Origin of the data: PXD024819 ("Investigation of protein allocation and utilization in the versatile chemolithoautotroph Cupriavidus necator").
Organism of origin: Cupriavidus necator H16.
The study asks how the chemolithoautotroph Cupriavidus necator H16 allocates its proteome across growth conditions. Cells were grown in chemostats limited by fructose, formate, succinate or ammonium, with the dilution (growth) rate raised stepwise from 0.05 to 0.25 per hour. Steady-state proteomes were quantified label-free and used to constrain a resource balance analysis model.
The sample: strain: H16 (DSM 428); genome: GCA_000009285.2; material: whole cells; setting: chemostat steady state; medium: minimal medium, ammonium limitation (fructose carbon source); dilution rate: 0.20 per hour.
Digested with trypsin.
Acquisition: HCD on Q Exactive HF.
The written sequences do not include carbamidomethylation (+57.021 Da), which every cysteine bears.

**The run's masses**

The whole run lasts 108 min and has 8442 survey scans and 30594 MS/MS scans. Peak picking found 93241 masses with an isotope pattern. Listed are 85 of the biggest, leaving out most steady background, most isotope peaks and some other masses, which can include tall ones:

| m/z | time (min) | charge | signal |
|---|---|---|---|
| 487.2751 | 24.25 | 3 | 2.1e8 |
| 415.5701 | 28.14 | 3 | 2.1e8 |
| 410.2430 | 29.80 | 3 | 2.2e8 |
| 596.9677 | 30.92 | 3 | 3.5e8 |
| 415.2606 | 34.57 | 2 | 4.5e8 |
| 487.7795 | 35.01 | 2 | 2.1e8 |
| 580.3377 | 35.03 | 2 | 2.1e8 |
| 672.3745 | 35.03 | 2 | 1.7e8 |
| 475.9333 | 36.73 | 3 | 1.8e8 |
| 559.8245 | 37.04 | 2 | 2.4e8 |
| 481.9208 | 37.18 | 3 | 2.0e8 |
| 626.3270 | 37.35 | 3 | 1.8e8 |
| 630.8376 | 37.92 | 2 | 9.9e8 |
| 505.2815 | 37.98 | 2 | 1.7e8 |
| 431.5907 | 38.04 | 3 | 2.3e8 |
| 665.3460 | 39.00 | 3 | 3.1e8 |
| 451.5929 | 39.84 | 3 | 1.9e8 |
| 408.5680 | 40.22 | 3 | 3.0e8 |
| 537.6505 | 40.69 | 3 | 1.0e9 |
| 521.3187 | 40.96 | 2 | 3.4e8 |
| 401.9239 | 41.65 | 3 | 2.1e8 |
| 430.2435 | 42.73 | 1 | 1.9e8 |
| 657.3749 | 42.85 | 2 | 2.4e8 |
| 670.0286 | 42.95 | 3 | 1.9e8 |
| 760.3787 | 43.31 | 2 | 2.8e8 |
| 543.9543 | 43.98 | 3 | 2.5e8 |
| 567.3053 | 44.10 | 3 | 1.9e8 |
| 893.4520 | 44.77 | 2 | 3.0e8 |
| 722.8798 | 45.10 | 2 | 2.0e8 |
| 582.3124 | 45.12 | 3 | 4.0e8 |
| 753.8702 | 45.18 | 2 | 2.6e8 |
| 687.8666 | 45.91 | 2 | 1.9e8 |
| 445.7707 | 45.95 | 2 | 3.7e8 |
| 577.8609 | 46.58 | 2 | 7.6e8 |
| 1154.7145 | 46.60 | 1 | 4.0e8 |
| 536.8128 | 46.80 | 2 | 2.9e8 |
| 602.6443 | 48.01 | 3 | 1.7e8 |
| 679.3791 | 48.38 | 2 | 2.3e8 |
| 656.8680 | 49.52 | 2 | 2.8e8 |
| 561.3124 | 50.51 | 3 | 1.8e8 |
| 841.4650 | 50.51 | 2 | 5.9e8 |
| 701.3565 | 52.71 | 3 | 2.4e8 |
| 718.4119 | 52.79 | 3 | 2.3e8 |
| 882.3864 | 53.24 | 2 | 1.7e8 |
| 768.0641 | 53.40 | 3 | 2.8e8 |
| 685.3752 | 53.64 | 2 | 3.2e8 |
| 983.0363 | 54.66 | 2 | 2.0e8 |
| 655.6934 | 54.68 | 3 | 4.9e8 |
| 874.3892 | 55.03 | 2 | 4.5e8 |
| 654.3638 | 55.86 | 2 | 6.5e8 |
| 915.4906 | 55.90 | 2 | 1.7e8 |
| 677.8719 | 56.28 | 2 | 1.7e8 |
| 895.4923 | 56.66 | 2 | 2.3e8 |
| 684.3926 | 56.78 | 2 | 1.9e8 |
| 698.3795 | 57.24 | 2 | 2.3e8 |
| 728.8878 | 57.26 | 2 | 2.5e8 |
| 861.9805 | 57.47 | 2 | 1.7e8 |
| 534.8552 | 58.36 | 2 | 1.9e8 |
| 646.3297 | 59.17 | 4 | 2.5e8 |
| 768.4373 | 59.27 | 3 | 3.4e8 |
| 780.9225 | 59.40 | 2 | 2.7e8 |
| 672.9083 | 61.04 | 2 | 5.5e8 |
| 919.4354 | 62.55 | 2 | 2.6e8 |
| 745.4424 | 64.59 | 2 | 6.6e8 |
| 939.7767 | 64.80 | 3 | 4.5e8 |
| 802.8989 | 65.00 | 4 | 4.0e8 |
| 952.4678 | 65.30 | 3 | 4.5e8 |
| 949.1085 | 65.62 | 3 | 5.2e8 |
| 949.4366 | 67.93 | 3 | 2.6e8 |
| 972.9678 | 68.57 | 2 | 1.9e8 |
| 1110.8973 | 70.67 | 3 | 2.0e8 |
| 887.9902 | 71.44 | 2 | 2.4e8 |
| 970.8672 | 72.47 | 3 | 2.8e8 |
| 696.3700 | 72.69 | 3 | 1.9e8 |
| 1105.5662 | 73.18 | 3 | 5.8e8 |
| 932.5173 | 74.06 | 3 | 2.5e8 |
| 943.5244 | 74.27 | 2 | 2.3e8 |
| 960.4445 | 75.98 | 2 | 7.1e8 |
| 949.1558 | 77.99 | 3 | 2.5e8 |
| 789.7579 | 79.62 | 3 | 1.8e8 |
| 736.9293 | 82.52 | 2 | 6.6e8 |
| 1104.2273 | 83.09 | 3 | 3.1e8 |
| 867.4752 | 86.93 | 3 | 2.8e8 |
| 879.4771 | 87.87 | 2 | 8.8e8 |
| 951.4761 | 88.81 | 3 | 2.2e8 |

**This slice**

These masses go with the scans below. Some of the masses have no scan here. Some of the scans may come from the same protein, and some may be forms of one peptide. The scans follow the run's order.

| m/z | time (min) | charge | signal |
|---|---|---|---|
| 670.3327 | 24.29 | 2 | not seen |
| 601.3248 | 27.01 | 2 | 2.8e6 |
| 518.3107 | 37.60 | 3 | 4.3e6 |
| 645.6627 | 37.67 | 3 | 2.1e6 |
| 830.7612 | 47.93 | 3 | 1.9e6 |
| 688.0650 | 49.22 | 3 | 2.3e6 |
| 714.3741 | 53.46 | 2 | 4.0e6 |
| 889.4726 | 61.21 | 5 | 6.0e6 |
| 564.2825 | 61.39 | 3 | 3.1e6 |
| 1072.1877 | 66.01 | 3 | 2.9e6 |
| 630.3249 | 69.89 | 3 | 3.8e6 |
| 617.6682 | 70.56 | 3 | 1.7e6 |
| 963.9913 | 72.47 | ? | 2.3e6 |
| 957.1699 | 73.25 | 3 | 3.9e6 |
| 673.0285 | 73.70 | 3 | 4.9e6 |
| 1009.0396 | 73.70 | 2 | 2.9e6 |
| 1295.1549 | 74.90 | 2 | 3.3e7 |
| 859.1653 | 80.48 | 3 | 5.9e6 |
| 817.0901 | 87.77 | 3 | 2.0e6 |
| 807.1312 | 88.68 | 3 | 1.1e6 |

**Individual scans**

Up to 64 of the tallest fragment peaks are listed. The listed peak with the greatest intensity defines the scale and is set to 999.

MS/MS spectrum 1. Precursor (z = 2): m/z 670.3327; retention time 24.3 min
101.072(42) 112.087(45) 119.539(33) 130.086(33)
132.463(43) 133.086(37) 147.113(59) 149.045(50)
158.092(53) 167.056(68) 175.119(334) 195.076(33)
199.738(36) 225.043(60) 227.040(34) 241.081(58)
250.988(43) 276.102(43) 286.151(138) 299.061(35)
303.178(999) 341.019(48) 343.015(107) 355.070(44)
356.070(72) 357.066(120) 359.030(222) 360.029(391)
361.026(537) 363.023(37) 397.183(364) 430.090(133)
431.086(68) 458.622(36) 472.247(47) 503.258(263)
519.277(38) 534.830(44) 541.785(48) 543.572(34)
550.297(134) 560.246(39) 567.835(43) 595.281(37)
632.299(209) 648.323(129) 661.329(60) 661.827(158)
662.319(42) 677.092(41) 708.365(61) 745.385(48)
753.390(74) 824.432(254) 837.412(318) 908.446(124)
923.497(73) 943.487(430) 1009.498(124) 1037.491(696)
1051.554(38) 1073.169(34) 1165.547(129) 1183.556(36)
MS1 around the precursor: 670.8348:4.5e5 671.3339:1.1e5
Peptide: [Gln->pyro-Glu]-QERPTLEAEQR
Posterior probability: 99%
From: DUF3460 family protein (H16_A2957, Q0K7I8)
Labelled peaks:
mz,ion
303.178,y2
1037.491,b9
943.487,y8
397.183,b3
175.119,y1
837.412,b7
503.258,y4
632.299,y5
661.827,precursor-NH3++
286.151,y2-NH3
550.297,y9++
1165.547,b10
908.446,b8
1009.498,a9
708.365,b6
661.329,precursor-H2O++
241.081,b2
158.092,y1-NH3
745.385,y6
541.785,y9-NH3++
472.247,y8++
112.087,immonium R-NH3
101.072,immonium Q
595.281,b5

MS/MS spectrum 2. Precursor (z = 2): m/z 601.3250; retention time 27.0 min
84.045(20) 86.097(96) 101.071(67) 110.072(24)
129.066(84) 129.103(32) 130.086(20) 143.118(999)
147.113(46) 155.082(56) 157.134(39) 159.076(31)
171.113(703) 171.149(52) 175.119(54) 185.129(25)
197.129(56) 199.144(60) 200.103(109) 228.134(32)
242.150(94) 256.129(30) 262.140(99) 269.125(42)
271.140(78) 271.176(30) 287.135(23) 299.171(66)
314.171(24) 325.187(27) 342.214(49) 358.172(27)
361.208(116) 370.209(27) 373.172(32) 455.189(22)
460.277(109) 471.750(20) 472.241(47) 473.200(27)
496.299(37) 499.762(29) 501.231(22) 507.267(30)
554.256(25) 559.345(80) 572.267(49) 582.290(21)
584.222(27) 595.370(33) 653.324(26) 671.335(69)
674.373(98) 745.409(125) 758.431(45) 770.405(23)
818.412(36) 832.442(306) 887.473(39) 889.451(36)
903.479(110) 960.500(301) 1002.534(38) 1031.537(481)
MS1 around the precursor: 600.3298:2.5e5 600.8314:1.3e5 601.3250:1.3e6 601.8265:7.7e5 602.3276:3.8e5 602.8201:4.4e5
Peptide: AVAGASADVVVDK
Posterior probability: 99%
From: Pilus assembly protein PilN (E6A55_33995, A0AAE5ZPE6)
Labelled peaks:
mz,ion
143.118,a2
171.113,b2
1031.537,y11
832.442,y8
960.500,y10
745.409,y7
361.208,y3
903.479,y9
460.277,y4
200.103,internal AGA
262.140,y2
674.373,y6
242.150,b3
129.066,internal AG
559.345,y5
101.071,internal AG-CO
299.171,b4
199.144,internal VV
171.149,internal VV-CO
342.214,a5
472.241,y10-NH3++
147.113,y1
228.134,internal VAG
373.172,internal SADV
129.103,y1-H2O
159.076,internal AS
507.267,y11-H2O++
271.176,a4
370.209,b5
314.171,internal DVV
287.135,internal AGAS
130.086,y1-NH3
471.750,y10-H2O++

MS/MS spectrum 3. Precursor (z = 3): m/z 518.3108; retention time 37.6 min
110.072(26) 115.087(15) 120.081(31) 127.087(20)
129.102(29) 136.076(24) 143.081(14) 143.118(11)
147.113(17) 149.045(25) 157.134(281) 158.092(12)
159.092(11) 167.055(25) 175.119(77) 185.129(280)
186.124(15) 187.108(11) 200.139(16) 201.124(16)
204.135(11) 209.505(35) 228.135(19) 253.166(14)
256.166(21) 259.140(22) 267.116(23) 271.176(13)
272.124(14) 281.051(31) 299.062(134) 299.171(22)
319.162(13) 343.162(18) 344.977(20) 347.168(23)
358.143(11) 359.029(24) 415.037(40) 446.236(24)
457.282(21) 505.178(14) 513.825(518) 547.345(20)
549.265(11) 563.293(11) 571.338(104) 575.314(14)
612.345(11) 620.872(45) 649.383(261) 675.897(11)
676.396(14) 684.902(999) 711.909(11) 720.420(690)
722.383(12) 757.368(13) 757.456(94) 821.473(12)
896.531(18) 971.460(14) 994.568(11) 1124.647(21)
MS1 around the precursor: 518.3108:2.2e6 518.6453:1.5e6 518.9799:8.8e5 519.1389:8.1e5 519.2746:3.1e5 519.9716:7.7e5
Peptide: IAAGVDIRPTIAVTR
Posterior probability: 99%
From: GTP cyclohydrolase (H16_B1597, Q0K0U2)
Labelled peaks:
mz,ion
684.902,y13++
720.420,y14++
513.825,y9++
157.134,a2
185.129,b2
649.383,y12++
571.338,y10++
757.456,y7
175.119,y1
620.872,y11++
299.171,internal AAGV
259.140,y2-NH3
457.282,y8++
256.166,b3
1124.647,y10-NH3
228.135,internal AGV
896.531,y8-NH3
343.162,internal AGVD
201.124,internal VT
115.087,internal AA-CO
143.081,internal AA
676.396,y13-H2O++ M+1
272.124,internal GVD
271.176,y5-H2O++
158.092,y1-NH3
994.568,b10
675.897,y13-H2O++
711.909,y14-NH3++

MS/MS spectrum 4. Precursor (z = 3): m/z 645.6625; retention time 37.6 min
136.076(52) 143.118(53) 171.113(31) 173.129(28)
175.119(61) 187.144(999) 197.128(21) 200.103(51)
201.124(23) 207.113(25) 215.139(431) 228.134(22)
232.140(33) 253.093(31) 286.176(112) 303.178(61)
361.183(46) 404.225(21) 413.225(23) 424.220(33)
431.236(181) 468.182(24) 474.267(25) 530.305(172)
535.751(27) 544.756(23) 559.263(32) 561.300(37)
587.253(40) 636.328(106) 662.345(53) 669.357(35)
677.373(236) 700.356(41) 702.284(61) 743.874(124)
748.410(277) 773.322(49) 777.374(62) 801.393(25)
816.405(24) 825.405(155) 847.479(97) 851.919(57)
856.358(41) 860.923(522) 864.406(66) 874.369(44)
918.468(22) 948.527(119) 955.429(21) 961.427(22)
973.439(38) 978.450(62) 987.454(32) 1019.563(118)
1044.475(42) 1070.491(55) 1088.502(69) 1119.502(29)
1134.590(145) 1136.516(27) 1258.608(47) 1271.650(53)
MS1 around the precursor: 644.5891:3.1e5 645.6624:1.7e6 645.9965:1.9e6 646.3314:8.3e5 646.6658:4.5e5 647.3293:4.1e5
Peptide: TLAYSGAHDATVAFVQAGR
Posterior probability: 99%
From: Selenate ABC transporter substrate-binding protein (E6A55_20595, A0AAE6DIA4)
Labelled peaks:
mz,ion
187.144,a2
860.923,y17++
215.139,b2
748.410,y7
677.373,y6
431.236,y4
530.305,y5
825.405,y16++
1134.590,y11
743.874,y15++
948.527,y9
1019.563,y10
286.176,b3
636.328,y12++
847.479,y8
1088.502,b11
175.119,y1
303.178,y3
851.919,y17-H2O++
1070.491,b11-H2O
1271.650,y12
143.118,internal VA-CO
136.076,immonium Y
200.103,internal QA
1258.608,b13
700.356,y14++
232.140,y2
987.454,b10
253.093,internal HD
171.113,internal VA
173.129,internal TV-CO
535.751,b11-H2O++
801.393,b8
816.405,y16-H2O++
544.756,b11++
413.225,y4-H2O
201.124,internal TV
228.134,internal VQ
197.128,b2-H2O

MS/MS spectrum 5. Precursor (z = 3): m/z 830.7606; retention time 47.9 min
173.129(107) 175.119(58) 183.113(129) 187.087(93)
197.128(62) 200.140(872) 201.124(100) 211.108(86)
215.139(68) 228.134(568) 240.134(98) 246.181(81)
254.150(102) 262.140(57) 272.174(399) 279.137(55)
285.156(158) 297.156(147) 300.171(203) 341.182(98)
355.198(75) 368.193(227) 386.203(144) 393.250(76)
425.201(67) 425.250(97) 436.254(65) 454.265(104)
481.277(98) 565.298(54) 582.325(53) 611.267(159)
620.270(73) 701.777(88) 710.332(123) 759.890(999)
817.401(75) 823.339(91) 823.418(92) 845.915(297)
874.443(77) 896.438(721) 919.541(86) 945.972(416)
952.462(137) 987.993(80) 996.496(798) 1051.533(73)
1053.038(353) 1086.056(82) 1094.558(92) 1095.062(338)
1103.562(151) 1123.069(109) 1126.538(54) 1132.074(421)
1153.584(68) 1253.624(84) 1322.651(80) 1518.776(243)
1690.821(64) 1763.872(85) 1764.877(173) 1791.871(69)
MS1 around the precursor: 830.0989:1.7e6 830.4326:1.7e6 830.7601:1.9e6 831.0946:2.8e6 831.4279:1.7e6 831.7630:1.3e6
Peptide: NLGTLTVTGDPVQCDRIEQFVK
Posterior probability: 99%
From: Pilus assembly protein PilN (E6A55_33995, A0AAE5ZPE6)
Labelled peaks:
mz,ion
759.890,y12++
200.140,a2
996.496,y17++
896.438,y15++
228.134,b2
1132.074,y20++
945.972,y16++
1053.038,y18++
845.915,y14++
1518.776,y12
368.193,b4-H2O
285.156,b3
1103.562,y19++
386.203,b4
183.113,internal TV-H2O
173.129,internal TV-CO
201.124,internal TV
481.277,b5-H2O
1094.558,y19-H2O++
919.541,y7
211.108,b2-NH3
246.181,y2
1322.651,y10
393.250,y3
817.401,y13++
1051.533,b11-H2O
1791.871,y15
215.139,internal TL
1690.821,y14
197.128,y3++
582.325,b6-H2O
Likely interfering peptide: LWPAQKPVDAQTTVELVGEYDK, charge 3, m/z 829.76; its peaks: y2 262.140, b2 300.171, y3 425.201, y5 611.267, y6 710.332, y7 823.418, y8 952.462, y11 1253.624, y16 1763.872

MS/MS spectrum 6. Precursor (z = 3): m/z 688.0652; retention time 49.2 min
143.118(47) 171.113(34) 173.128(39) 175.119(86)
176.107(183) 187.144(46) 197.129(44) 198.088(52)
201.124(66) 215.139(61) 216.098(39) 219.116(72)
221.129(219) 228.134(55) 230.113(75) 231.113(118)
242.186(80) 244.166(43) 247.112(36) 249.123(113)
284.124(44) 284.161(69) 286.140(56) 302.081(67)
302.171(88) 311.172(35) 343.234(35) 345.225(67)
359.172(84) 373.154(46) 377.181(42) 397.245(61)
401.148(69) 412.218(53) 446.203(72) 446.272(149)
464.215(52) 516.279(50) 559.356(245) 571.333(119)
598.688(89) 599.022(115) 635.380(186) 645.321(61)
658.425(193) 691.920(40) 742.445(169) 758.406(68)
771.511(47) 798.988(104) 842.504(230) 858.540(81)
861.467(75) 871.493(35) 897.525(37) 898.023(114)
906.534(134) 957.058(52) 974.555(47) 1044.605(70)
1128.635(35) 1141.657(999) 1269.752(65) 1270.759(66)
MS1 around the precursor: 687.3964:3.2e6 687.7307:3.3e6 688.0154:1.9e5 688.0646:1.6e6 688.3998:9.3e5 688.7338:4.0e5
Peptide: FTQSITLKPGESLVLTGLR as its M+2 isotope
Posterior probability: 99%
From: Pilus assembly protein PilN (E6A55_33995, A0AAE5ZPE6)
Labelled peaks:
mz,ion
1141.657,y11
559.356,y5
842.504,y16++
221.129,a2
658.425,y6
635.380,y12++
742.445,y14++
446.272,y4
906.534,y17++
571.333,y11++
231.113,b2-H2O
898.023,y17-NH3++
249.123,b2
798.988,y15++
302.171,internal SIT
175.119,y1
359.172,b3-H2O
858.540,y8
242.186,internal LK
230.113,internal TQ
446.203,b4-H2O
1044.605,y10
284.161,internal SIT-H2O
345.225,y3
201.124,internal SI
1270.759,y12 M+1
1269.752,y12
215.139,internal IT
412.218,internal KPGE
198.088,internal QS-H2O
464.215,b4
957.058,y18++
771.511,y7
143.118,internal GL-CO
187.144,internal IT-CO
284.124,internal PGE
197.129,internal IT-H2O
377.181,b3
691.920,y13++
173.128,internal SI-CO
216.098,internal QS
897.525,y17-H2O++
343.234,internal TLK
171.113,internal GL

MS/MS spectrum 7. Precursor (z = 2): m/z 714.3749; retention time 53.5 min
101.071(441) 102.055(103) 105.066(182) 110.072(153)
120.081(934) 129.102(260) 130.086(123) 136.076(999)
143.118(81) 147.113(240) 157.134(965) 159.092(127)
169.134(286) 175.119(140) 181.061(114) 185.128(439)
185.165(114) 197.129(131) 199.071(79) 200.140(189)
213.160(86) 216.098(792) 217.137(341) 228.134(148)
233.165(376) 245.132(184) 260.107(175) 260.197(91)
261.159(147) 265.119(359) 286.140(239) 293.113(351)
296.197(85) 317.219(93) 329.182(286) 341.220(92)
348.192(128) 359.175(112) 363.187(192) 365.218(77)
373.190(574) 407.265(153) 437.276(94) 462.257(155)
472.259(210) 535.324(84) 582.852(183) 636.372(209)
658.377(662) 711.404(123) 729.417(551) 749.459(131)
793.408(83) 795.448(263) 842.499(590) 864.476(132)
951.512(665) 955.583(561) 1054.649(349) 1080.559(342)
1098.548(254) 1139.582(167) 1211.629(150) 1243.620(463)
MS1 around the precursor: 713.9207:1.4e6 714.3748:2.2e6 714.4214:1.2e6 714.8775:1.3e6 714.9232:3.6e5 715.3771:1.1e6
Peptide: AIYESDITQFLK
Posterior probability: 99%
From: DUF3460 family protein (H16_A2957, Q0K7I8)
Labelled peaks:
mz,ion
136.076,immonium Y
157.134,a2
120.081,immonium F
951.512,y8
1243.620,y10
101.071,immonium Q
185.128,b2
1080.559,y9
129.102,y1-H2O
147.113,y1
636.372,y5
407.265,y3
864.476,y7
749.459,y6
348.192,b3
130.086,y1-NH3
102.055,immonium E
260.197,y2
535.324,y4
Likely interfering peptide: LMQVLLAPVVSEK, charge 2, m/z 713.92; its peaks: b2 245.132, y3 363.187, b3 373.190, y4 462.257, b4 472.259, y6 658.377, y7 729.417, y8 842.499, y9 955.583, y10 1054.649

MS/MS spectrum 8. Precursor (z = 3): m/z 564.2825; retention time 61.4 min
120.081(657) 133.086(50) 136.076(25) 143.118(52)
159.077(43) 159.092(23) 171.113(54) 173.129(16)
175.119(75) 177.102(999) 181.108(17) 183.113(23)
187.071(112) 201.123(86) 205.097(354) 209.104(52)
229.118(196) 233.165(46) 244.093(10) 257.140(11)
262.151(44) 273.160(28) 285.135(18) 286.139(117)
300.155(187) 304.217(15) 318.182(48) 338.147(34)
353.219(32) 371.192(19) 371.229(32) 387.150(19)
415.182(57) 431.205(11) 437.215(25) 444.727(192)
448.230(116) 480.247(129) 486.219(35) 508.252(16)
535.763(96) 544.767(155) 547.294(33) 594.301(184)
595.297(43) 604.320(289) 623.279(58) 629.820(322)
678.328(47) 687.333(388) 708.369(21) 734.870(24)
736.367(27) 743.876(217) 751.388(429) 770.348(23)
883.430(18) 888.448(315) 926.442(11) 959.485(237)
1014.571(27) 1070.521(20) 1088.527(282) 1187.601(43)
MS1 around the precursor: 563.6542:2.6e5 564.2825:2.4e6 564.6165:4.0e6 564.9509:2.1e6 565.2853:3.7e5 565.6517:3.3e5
Peptide: GFLDAVEAHFGVWSR
Posterior probability: 99%
From: Pilus assembly protein PilN (E6A55_33995, A0AAE5ZPE6)
Labelled peaks:
mz,ion
177.102,a2
120.081,immonium F
751.388,y6
687.333,y12++
205.097,b2
629.820,y11++
888.448,y7
604.320,y5
1088.527,y9
959.485,y8
743.876,y13++
229.118,internal LD
444.727,y7++
300.155,internal LDA
594.301,y10++
544.767,y9++
480.247,y8++
286.139,internal DAV
448.230,y3
187.071,internal DA
535.763,y9-H2O++
201.123,internal LD-CO
175.119,y1
415.182,internal DAVE
171.113,internal AV
143.118,internal AV-CO
209.104,internal AH
318.182,b3
678.328,y12-H2O++
262.151,y2
159.077,internal DA-CO
1187.601,y10
338.147,internal EAH
547.294,y4
437.215,internal VEAH
734.870,y13-H2O++
159.092,immonium W
1070.521,y9-H2O
371.192,internal AVEA
285.135,internal HF
181.108,internal AH-CO
431.205,y3-NH3
257.140,internal HF-CO

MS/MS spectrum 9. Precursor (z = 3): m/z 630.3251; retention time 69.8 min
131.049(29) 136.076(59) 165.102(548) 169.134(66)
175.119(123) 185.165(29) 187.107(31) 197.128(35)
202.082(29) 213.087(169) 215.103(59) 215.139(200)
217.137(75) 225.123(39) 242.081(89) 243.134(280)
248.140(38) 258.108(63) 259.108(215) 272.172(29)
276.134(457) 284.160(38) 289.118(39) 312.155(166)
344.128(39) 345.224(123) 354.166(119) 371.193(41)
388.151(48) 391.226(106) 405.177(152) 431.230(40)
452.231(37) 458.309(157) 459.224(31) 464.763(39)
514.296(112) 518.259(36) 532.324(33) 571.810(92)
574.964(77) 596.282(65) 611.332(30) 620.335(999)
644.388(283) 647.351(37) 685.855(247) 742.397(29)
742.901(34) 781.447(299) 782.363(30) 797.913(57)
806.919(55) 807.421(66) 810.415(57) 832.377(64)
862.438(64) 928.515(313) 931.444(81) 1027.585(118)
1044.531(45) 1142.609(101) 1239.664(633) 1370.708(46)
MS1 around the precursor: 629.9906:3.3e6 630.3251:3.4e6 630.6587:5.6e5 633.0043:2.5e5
Peptide: FQELMPDVFHWLGIR as its M+1 isotope
Posterior probability: 99%
From: GTP cyclohydrolase (H16_B1597, Q0K0U2)
Labelled peaks:
mz,ion
620.335,y10++
1239.664,y10
276.134,b2
928.515,y7
781.447,y6
644.388,y5
243.134,internal EL
685.855,y11++
259.108,b2-NH3
215.139,internal EL-CO
213.087,internal PD
312.155,internal PDV
458.309,y4
405.177,b3
175.119,y1
345.224,y3
1027.585,y8
514.296,y8++
391.226,y6++
1142.609,y9
571.810,y9++
807.421,y13++ M+1
596.282,internal PDVFH
862.438,y14-NH3++
258.108,internal QE
215.103,internal DV
797.913,y13-H2O++
806.919,y13++
388.151,b3-NH3
1370.708,y11
371.193,internal QEL
344.128,internal MPD
225.123,internal EL-H2O
464.763,y7++
248.140,a2
518.259,b4
742.901,y12++ M+1
459.224,internal PDVF
187.107,internal DV-CO
611.332,y10-H2O++
782.363,internal PDVFHW
742.397,y12++

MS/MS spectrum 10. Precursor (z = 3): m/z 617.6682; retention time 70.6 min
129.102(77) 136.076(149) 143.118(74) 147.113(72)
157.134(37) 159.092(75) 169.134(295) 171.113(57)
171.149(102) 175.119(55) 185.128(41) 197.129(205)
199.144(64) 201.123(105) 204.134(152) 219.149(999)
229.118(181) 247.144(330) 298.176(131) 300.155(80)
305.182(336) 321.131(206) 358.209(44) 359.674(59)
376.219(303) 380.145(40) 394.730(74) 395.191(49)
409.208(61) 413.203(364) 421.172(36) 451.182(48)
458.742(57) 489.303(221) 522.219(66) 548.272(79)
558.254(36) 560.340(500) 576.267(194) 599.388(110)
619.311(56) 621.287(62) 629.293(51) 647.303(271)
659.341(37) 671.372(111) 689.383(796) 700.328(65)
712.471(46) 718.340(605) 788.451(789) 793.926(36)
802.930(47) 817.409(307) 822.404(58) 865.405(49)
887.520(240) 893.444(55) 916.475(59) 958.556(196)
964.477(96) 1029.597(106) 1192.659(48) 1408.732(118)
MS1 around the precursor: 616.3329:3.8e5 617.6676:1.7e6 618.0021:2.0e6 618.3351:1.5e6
Peptide: FVPVTDYAAVVEALATGK
Posterior probability: 99%
From: Selenate ABC transporter substrate-binding protein (E6A55_20595, A0AAE6DIA4)
Labelled peaks:
mz,ion
219.149,a2
689.383,y7
788.451,y8
560.340,y6
413.203,internal PVTD
305.182,y3
247.144,b2
376.219,y4
169.134,internal VP-CO
647.303,internal PVTDYA
887.520,y9
489.303,y5
197.129,internal VP
958.556,y10
576.267,internal PVTDY
229.118,internal VE
204.134,y2
136.076,immonium Y
298.176,internal PVT
1408.732,y14
671.372,y7-H2O
1029.597,y11
201.123,internal VT
171.149,internal VV-CO
964.477,b9
300.155,internal VEA
129.102,y1-H2O
394.730,y8++
143.118,internal AV-CO
147.113,y1
199.144,internal VV
822.404,b7
171.113,internal AV
893.444,b8
1192.659,y12
451.182,internal TDYA
802.930,y16++
358.209,y4-H2O
185.128,internal AL
380.145,internal TDY
157.134,internal AL-CO
659.341,b6
793.926,y16-H2O++
421.172,internal DYAA

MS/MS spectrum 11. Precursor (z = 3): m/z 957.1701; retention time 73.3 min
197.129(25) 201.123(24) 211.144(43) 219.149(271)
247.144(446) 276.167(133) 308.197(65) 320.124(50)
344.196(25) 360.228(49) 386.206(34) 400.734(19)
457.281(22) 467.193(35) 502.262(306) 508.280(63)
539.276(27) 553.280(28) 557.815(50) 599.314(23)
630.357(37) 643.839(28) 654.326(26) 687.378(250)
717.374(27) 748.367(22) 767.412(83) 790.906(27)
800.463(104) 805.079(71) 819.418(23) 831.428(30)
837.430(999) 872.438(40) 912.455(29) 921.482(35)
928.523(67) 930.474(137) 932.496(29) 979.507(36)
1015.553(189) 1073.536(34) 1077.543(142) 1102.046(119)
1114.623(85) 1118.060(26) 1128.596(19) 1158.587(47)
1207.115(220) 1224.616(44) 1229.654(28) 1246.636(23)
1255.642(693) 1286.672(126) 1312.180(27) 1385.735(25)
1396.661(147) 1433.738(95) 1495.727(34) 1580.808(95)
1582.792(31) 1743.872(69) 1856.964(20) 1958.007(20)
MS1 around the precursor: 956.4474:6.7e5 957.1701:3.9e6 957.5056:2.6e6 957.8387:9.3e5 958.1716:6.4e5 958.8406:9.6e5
Peptide: VFLPPIGGMTLYFFGDVSQLGKPETR
Posterior probability: 99%
From: GTP cyclohydrolase (H16_B1597, Q0K0U2)
Labelled peaks:
mz,ion
837.430,y23+++
1255.642,y23++
247.144,b2
502.262,y4
219.149,a2
687.378,y6
1207.115,y22++
1015.553,y9
276.167,y2
1286.672,y12
1102.046,y20++
800.463,y7
1580.808,y14
1433.738,y13
1114.623,y10
1743.872,y15
928.523,y8
308.197,internal LPP
508.280,y9++
320.124,internal FGD
557.815,y10++
360.228,b3
1158.587,y21++
211.144,internal LP
872.438,y15++
630.357,y5
979.507,y17++
467.193,internal FFGD
386.206,internal SQLG
1073.536,y19++
553.280,internal PPIGGM
643.839,y12++
1229.654,y11
717.374,y13++
790.906,y14++
1312.180,y24++
344.196,y6++
1246.636,y23-H2O++
457.281,b4
1856.964,y16
1958.007,y17
400.734,y7++

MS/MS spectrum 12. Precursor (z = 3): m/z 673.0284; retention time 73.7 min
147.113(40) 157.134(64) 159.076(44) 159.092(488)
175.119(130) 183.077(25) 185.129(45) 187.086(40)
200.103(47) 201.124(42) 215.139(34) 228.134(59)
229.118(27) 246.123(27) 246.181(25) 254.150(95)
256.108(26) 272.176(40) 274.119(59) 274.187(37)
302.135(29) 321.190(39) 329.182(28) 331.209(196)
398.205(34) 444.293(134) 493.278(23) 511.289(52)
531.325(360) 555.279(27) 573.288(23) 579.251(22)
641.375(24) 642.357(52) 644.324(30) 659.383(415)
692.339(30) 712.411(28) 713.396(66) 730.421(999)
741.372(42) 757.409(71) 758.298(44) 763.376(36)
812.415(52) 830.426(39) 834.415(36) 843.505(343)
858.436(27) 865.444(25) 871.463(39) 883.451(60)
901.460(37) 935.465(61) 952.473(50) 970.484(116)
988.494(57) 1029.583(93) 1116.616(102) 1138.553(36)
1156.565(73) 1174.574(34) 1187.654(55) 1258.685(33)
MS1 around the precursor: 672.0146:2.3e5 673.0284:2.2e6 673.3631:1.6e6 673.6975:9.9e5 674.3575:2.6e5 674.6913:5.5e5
Peptide: GTLGSLTEAASWIAQSIGVR
Posterior probability: 99%
From: Pilus assembly protein PilN (E6A55_33995, A0AAE5ZPE6)
Labelled peaks:
mz,ion
730.421,y7
159.092,immonium W
659.383,y6
531.325,y5
843.505,y8
331.209,y3
444.293,y4
175.119,y1
970.484,b11-H2O
1116.616,y10
254.150,b3-H2O
1029.583,y9
1156.565,b12-H2O
713.396,y7-NH3
157.134,internal IA-CO
883.451,b10-H2O
274.119,internal SW
988.494,b11
1187.654,y11
812.415,b9-H2O
642.357,y6-NH3
511.289,b6-H2O
200.103,internal AQ
185.129,internal IA
159.076,b2
201.124,internal SL
741.372,b8-H2O
830.426,b9
321.190,y6-H2O++
901.460,b10
274.187,y2
1174.574,b12
398.205,b5-H2O
215.139,internal TL
1258.685,y12
302.135,internal TEA
712.411,y7-H2O
329.182,b4
246.123,internal SW-CO
256.108,internal SW-H2O
641.375,y6-H2O
Likely interfering peptide: LNYPEAVALITAAIM[Oxidation]EGAR, charge 3, m/z 673.69; its peaks: b2 228.134, y6 692.339, y7 763.376, y8 834.415, b8 858.436, y9 935.465

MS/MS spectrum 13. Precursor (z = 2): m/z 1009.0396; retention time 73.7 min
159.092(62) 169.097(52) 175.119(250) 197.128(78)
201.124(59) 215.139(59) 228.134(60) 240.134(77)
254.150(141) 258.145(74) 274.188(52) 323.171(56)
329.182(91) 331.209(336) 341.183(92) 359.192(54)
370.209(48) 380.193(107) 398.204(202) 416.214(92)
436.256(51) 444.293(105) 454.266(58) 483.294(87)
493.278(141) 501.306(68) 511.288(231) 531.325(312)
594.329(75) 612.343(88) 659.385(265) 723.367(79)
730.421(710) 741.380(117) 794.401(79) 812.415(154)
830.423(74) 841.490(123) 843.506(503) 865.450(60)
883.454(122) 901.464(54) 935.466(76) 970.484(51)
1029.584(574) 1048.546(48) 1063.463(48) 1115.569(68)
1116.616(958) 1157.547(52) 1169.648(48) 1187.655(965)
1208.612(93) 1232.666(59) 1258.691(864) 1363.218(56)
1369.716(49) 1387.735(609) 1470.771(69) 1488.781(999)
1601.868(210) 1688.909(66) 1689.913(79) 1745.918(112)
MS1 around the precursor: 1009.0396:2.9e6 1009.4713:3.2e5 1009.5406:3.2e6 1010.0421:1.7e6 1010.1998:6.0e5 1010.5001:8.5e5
Same neutral mass as scan 12, at another charge and at about the same time. Recurring here: that scan's y5, y6, y7, y8, y9, y10, y11 and y12.
Peptide: GTLGSLTEAASWIAQSIGVR
Posterior probability: 99%
From: Pilus assembly protein PilN (E6A55_33995, A0AAE5ZPE6)
Labelled peaks:
mz,ion
1488.781,y14
1187.655,y11
1116.616,y10
1258.691,y12
730.421,y7
1387.735,y13
1029.584,y9
843.506,y8
331.209,y3
531.325,y5
659.385,y6
175.119,y1
511.288,b6-H2O
1601.868,y15
398.204,b5-H2O
812.415,b9-H2O
254.150,b3-H2O
883.454,b10-H2O
741.380,b8-H2O
1745.918,y17
444.293,y4
416.214,b5
329.182,b4
1689.913,y16 M+1
197.128,internal TL-H2O
240.134,internal LGS-H2O
594.329,y11++
258.145,internal LGS
830.423,b9
1470.771,y14-H2O
1688.909,y16
159.092,immonium W
215.139,internal TL
201.124,internal SL
901.464,b10
359.192,internal TLGS
274.188,y2
970.484,b11-H2O
1369.716,y13-H2O
1169.648,y11-H2O

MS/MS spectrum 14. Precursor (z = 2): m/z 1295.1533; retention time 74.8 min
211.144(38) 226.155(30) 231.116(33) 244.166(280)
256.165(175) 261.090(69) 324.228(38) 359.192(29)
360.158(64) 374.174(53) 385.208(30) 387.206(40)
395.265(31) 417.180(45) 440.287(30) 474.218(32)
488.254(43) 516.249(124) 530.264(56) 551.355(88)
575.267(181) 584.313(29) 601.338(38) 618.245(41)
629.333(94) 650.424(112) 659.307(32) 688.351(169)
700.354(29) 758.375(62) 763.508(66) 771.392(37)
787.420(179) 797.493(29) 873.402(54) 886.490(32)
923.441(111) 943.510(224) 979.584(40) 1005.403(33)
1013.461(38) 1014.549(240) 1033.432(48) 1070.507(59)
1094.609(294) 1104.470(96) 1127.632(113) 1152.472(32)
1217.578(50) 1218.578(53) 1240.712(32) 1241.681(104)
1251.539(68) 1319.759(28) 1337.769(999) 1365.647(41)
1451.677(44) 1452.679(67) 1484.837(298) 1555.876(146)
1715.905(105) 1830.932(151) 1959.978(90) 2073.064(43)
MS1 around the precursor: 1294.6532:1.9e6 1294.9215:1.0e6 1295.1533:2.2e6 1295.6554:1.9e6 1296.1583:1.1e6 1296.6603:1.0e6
Peptide: no confident match
Part of the spectrum fits: GVVMELEDCAFPLLAGVVITDDPK, charge 2, m/z 1294.65; its peaks: y2 244.166, b3 256.165, y3 359.192, b4 387.206, y4 474.218, b5 516.249, y5 575.267, b6 629.333, y6 688.351, b7 758.375, y7 787.420, b8 873.402, y8 886.490, y9 943.510, y10 1014.549, b9 1033.432, b10 1104.470, y11 1127.632, y12 1240.712, b11 1251.539, y13 1337.769, y14 1484.837, y15 1555.876, y16 1715.905, y17 1830.932, y18 1959.978, y19 2073.064

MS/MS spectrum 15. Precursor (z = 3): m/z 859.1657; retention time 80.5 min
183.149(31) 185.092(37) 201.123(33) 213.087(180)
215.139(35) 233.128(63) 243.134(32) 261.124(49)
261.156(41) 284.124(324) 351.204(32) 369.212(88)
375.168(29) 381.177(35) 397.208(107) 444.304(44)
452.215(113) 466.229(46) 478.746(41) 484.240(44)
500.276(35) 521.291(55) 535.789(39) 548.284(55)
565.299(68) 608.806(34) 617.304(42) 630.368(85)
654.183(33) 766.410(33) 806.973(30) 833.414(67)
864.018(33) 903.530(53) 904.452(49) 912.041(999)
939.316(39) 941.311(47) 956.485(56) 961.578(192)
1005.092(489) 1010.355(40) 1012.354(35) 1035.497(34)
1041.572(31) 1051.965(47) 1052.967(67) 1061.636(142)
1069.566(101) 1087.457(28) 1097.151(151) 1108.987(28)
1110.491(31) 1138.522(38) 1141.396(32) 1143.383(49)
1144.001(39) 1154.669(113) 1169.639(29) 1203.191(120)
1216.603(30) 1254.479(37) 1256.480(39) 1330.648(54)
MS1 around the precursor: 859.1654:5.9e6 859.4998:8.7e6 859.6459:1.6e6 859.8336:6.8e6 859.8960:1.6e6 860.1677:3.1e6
Peptide: AVPDALSVPLLVQTLSIIDADLRR
Posterior probability: 90%
From: 4-hydroxythreonine-4-phosphate dehydrogenase (pdxA, Q0KEA8)
Labelled peaks:
mz,ion
912.041,y16++
1005.092,y18++
284.124,internal PDA
961.578,y17++
213.087,internal PD
1097.151,y20++
1061.636,y19++
1203.191,y22++
1154.669,y21++
397.208,internal PDAL
630.368,y5
521.291,y9-NH3++
903.530,y16-NH3++
444.304,y3
484.240,internal PDALS
185.092,internal PD-CO
215.139,internal TL
201.123,internal LS
1041.572,y9-NH3
806.973,y14++

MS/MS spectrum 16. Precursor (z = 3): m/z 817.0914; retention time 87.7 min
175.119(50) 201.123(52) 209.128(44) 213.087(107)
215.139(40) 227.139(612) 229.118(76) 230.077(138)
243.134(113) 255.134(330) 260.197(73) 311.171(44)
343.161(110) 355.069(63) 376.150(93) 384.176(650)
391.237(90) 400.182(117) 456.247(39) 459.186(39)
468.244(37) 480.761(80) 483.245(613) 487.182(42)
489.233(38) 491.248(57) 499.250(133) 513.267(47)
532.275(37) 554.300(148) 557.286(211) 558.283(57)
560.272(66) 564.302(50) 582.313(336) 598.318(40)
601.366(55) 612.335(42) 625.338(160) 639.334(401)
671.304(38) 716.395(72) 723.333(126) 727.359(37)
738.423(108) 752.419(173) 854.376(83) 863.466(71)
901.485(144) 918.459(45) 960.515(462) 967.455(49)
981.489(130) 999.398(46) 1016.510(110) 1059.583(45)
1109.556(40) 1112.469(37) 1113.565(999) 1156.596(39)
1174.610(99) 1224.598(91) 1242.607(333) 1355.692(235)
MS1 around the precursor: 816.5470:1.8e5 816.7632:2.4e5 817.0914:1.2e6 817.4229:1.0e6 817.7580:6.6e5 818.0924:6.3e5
Peptide: unassigned

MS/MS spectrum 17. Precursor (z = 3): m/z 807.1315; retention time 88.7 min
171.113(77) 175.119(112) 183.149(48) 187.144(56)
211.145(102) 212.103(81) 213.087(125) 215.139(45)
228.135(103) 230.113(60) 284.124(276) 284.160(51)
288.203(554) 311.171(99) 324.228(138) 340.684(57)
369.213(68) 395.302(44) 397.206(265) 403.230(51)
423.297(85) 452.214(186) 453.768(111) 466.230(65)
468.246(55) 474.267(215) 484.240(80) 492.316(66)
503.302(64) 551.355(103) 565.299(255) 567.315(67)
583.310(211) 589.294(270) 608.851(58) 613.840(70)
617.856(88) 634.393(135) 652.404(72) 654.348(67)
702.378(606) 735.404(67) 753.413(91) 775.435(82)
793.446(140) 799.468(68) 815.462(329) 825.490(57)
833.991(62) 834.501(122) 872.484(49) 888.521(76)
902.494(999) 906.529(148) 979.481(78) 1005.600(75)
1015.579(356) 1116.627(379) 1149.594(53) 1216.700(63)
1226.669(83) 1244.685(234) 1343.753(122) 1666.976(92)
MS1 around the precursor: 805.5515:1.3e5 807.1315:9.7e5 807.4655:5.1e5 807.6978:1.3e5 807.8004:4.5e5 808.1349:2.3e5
Relative to scan 15, the neutral mass is about 156.10 Da lighter. Shifted by that mass, divided by the ion's charge: that scan's y3 to 288.203 (y2 here), y5 to 474.267 (y4 here), y16++ to 833.991 (y15++ here).
Peptide: AVPDALSVPLLVQTLSIIDADLR
Posterior probability: 99%
From: 4-hydroxythreonine-4-phosphate dehydrogenase (pdxA, Q0KEA8)
Labelled peaks:
mz,ion
902.494,y8
702.378,y6
288.203,y2
1116.627,y10
1015.579,y9
815.462,y7
284.124,internal PDA
589.294,y5
397.206,internal PDAL
1244.685,y11
474.267,y4
583.310,internal PDALSV
324.228,internal PLL
213.087,internal PD
1343.753,y12
175.119,y1
228.135,internal VQ
551.355,internal PLLVQ
211.145,internal PL
1666.976,y15
753.413,b8
423.297,internal VPLL
1226.669,y11-H2O
212.103,internal QT-H2O
484.240,internal PDALS
171.113,b2
652.404,internal PLLVQT
613.840,y11-H2O++
654.348,b7
567.315,b6
735.404,b8-H2O
833.991,y15++
230.113,internal QT
187.144,internal TL-CO
403.230,y3
284.160,internal SVP
183.149,internal PL-CO
215.139,internal TL

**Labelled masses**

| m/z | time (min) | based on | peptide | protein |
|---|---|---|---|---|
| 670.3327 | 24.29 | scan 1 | [Gln->pyro-Glu]-QERPTLEAEQR | DUF3460 family protein (Q0K7I8) |
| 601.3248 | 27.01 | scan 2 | AVAGASADVVVDK | Pilus assembly protein PilN (A0AAE5ZPE6) |
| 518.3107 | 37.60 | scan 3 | IAAGVDIRPTIAVTR | GTP cyclohydrolase (Q0K0U2) |
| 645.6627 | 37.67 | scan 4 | TLAYSGAHDATVAFVQAGR | Selenate ABC transporter substrate-binding protein (A0AAE6DIA4) |
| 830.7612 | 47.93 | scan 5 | NLGTLTVTGDPVQCDRIEQFVK | Pilus assembly protein PilN (A0AAE5ZPE6) |
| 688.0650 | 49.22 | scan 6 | FTQSITLKPGESLVLTGLR as its M+2 isotope | Pilus assembly protein PilN (A0AAE5ZPE6) |
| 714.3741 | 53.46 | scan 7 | AIYESDITQFLK | DUF3460 family protein (Q0K7I8) |
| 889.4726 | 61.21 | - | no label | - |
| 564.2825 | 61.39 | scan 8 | GFLDAVEAHFGVWSR | Pilus assembly protein PilN (A0AAE5ZPE6) |
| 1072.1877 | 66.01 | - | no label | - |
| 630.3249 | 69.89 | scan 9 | FQELMPDVFHWLGIR as its M+1 isotope | GTP cyclohydrolase (Q0K0U2) |
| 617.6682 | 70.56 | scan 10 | FVPVTDYAAVVEALATGK | Selenate ABC transporter substrate-binding protein (A0AAE6DIA4) |
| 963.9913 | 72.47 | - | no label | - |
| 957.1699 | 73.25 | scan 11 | VFLPPIGGMTLYFFGDVSQLGKPETR | GTP cyclohydrolase (Q0K0U2) |
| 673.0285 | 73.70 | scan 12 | GTLGSLTEAASWIAQSIGVR | Pilus assembly protein PilN (A0AAE5ZPE6) |
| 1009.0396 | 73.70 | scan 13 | GTLGSLTEAASWIAQSIGVR | Pilus assembly protein PilN (A0AAE5ZPE6) |
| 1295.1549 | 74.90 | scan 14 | no label | - |
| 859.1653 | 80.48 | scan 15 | AVPDALSVPLLVQTLSIIDADLRR | pdxA |
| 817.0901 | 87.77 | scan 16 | no label | - |
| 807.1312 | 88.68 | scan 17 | AVPDALSVPLLVQTLSIIDADLR | pdxA |

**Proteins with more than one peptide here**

- Scans 1 and 7: 2 peptides of DUF3460 family protein (H16_A2957, Q0K7I8). These scans cover residues 2-13 and 17-27 of its 63 residues.
- Scans 2, 5, 6, 8, 12 and 13: 5 peptides of Pilus assembly protein PilN (E6A55_33995, A0AAE5ZPE6). These scans cover residues 86-105, 177-191, 271-305 and 497-515 of its 556 residues.
- Scans 3, 9 and 11: 3 peptides of GTP cyclohydrolase (H16_B1597, Q0K0U2). These scans cover residues 113-127, 207-232 and 326-340 of its 412 residues.
- Scans 4 and 10: 2 peptides of Selenate ABC transporter substrate-binding protein (E6A55_20595, A0AAE6DIA4). These scans cover residues 60-77 and 164-182 of its 283 residues.
- Scans 15 and 17: 2 peptides of 4-hydroxythreonine-4-phosphate dehydrogenase (pdxA, Q0KEA8). These scans cover residues 184-207 of its 367 residues.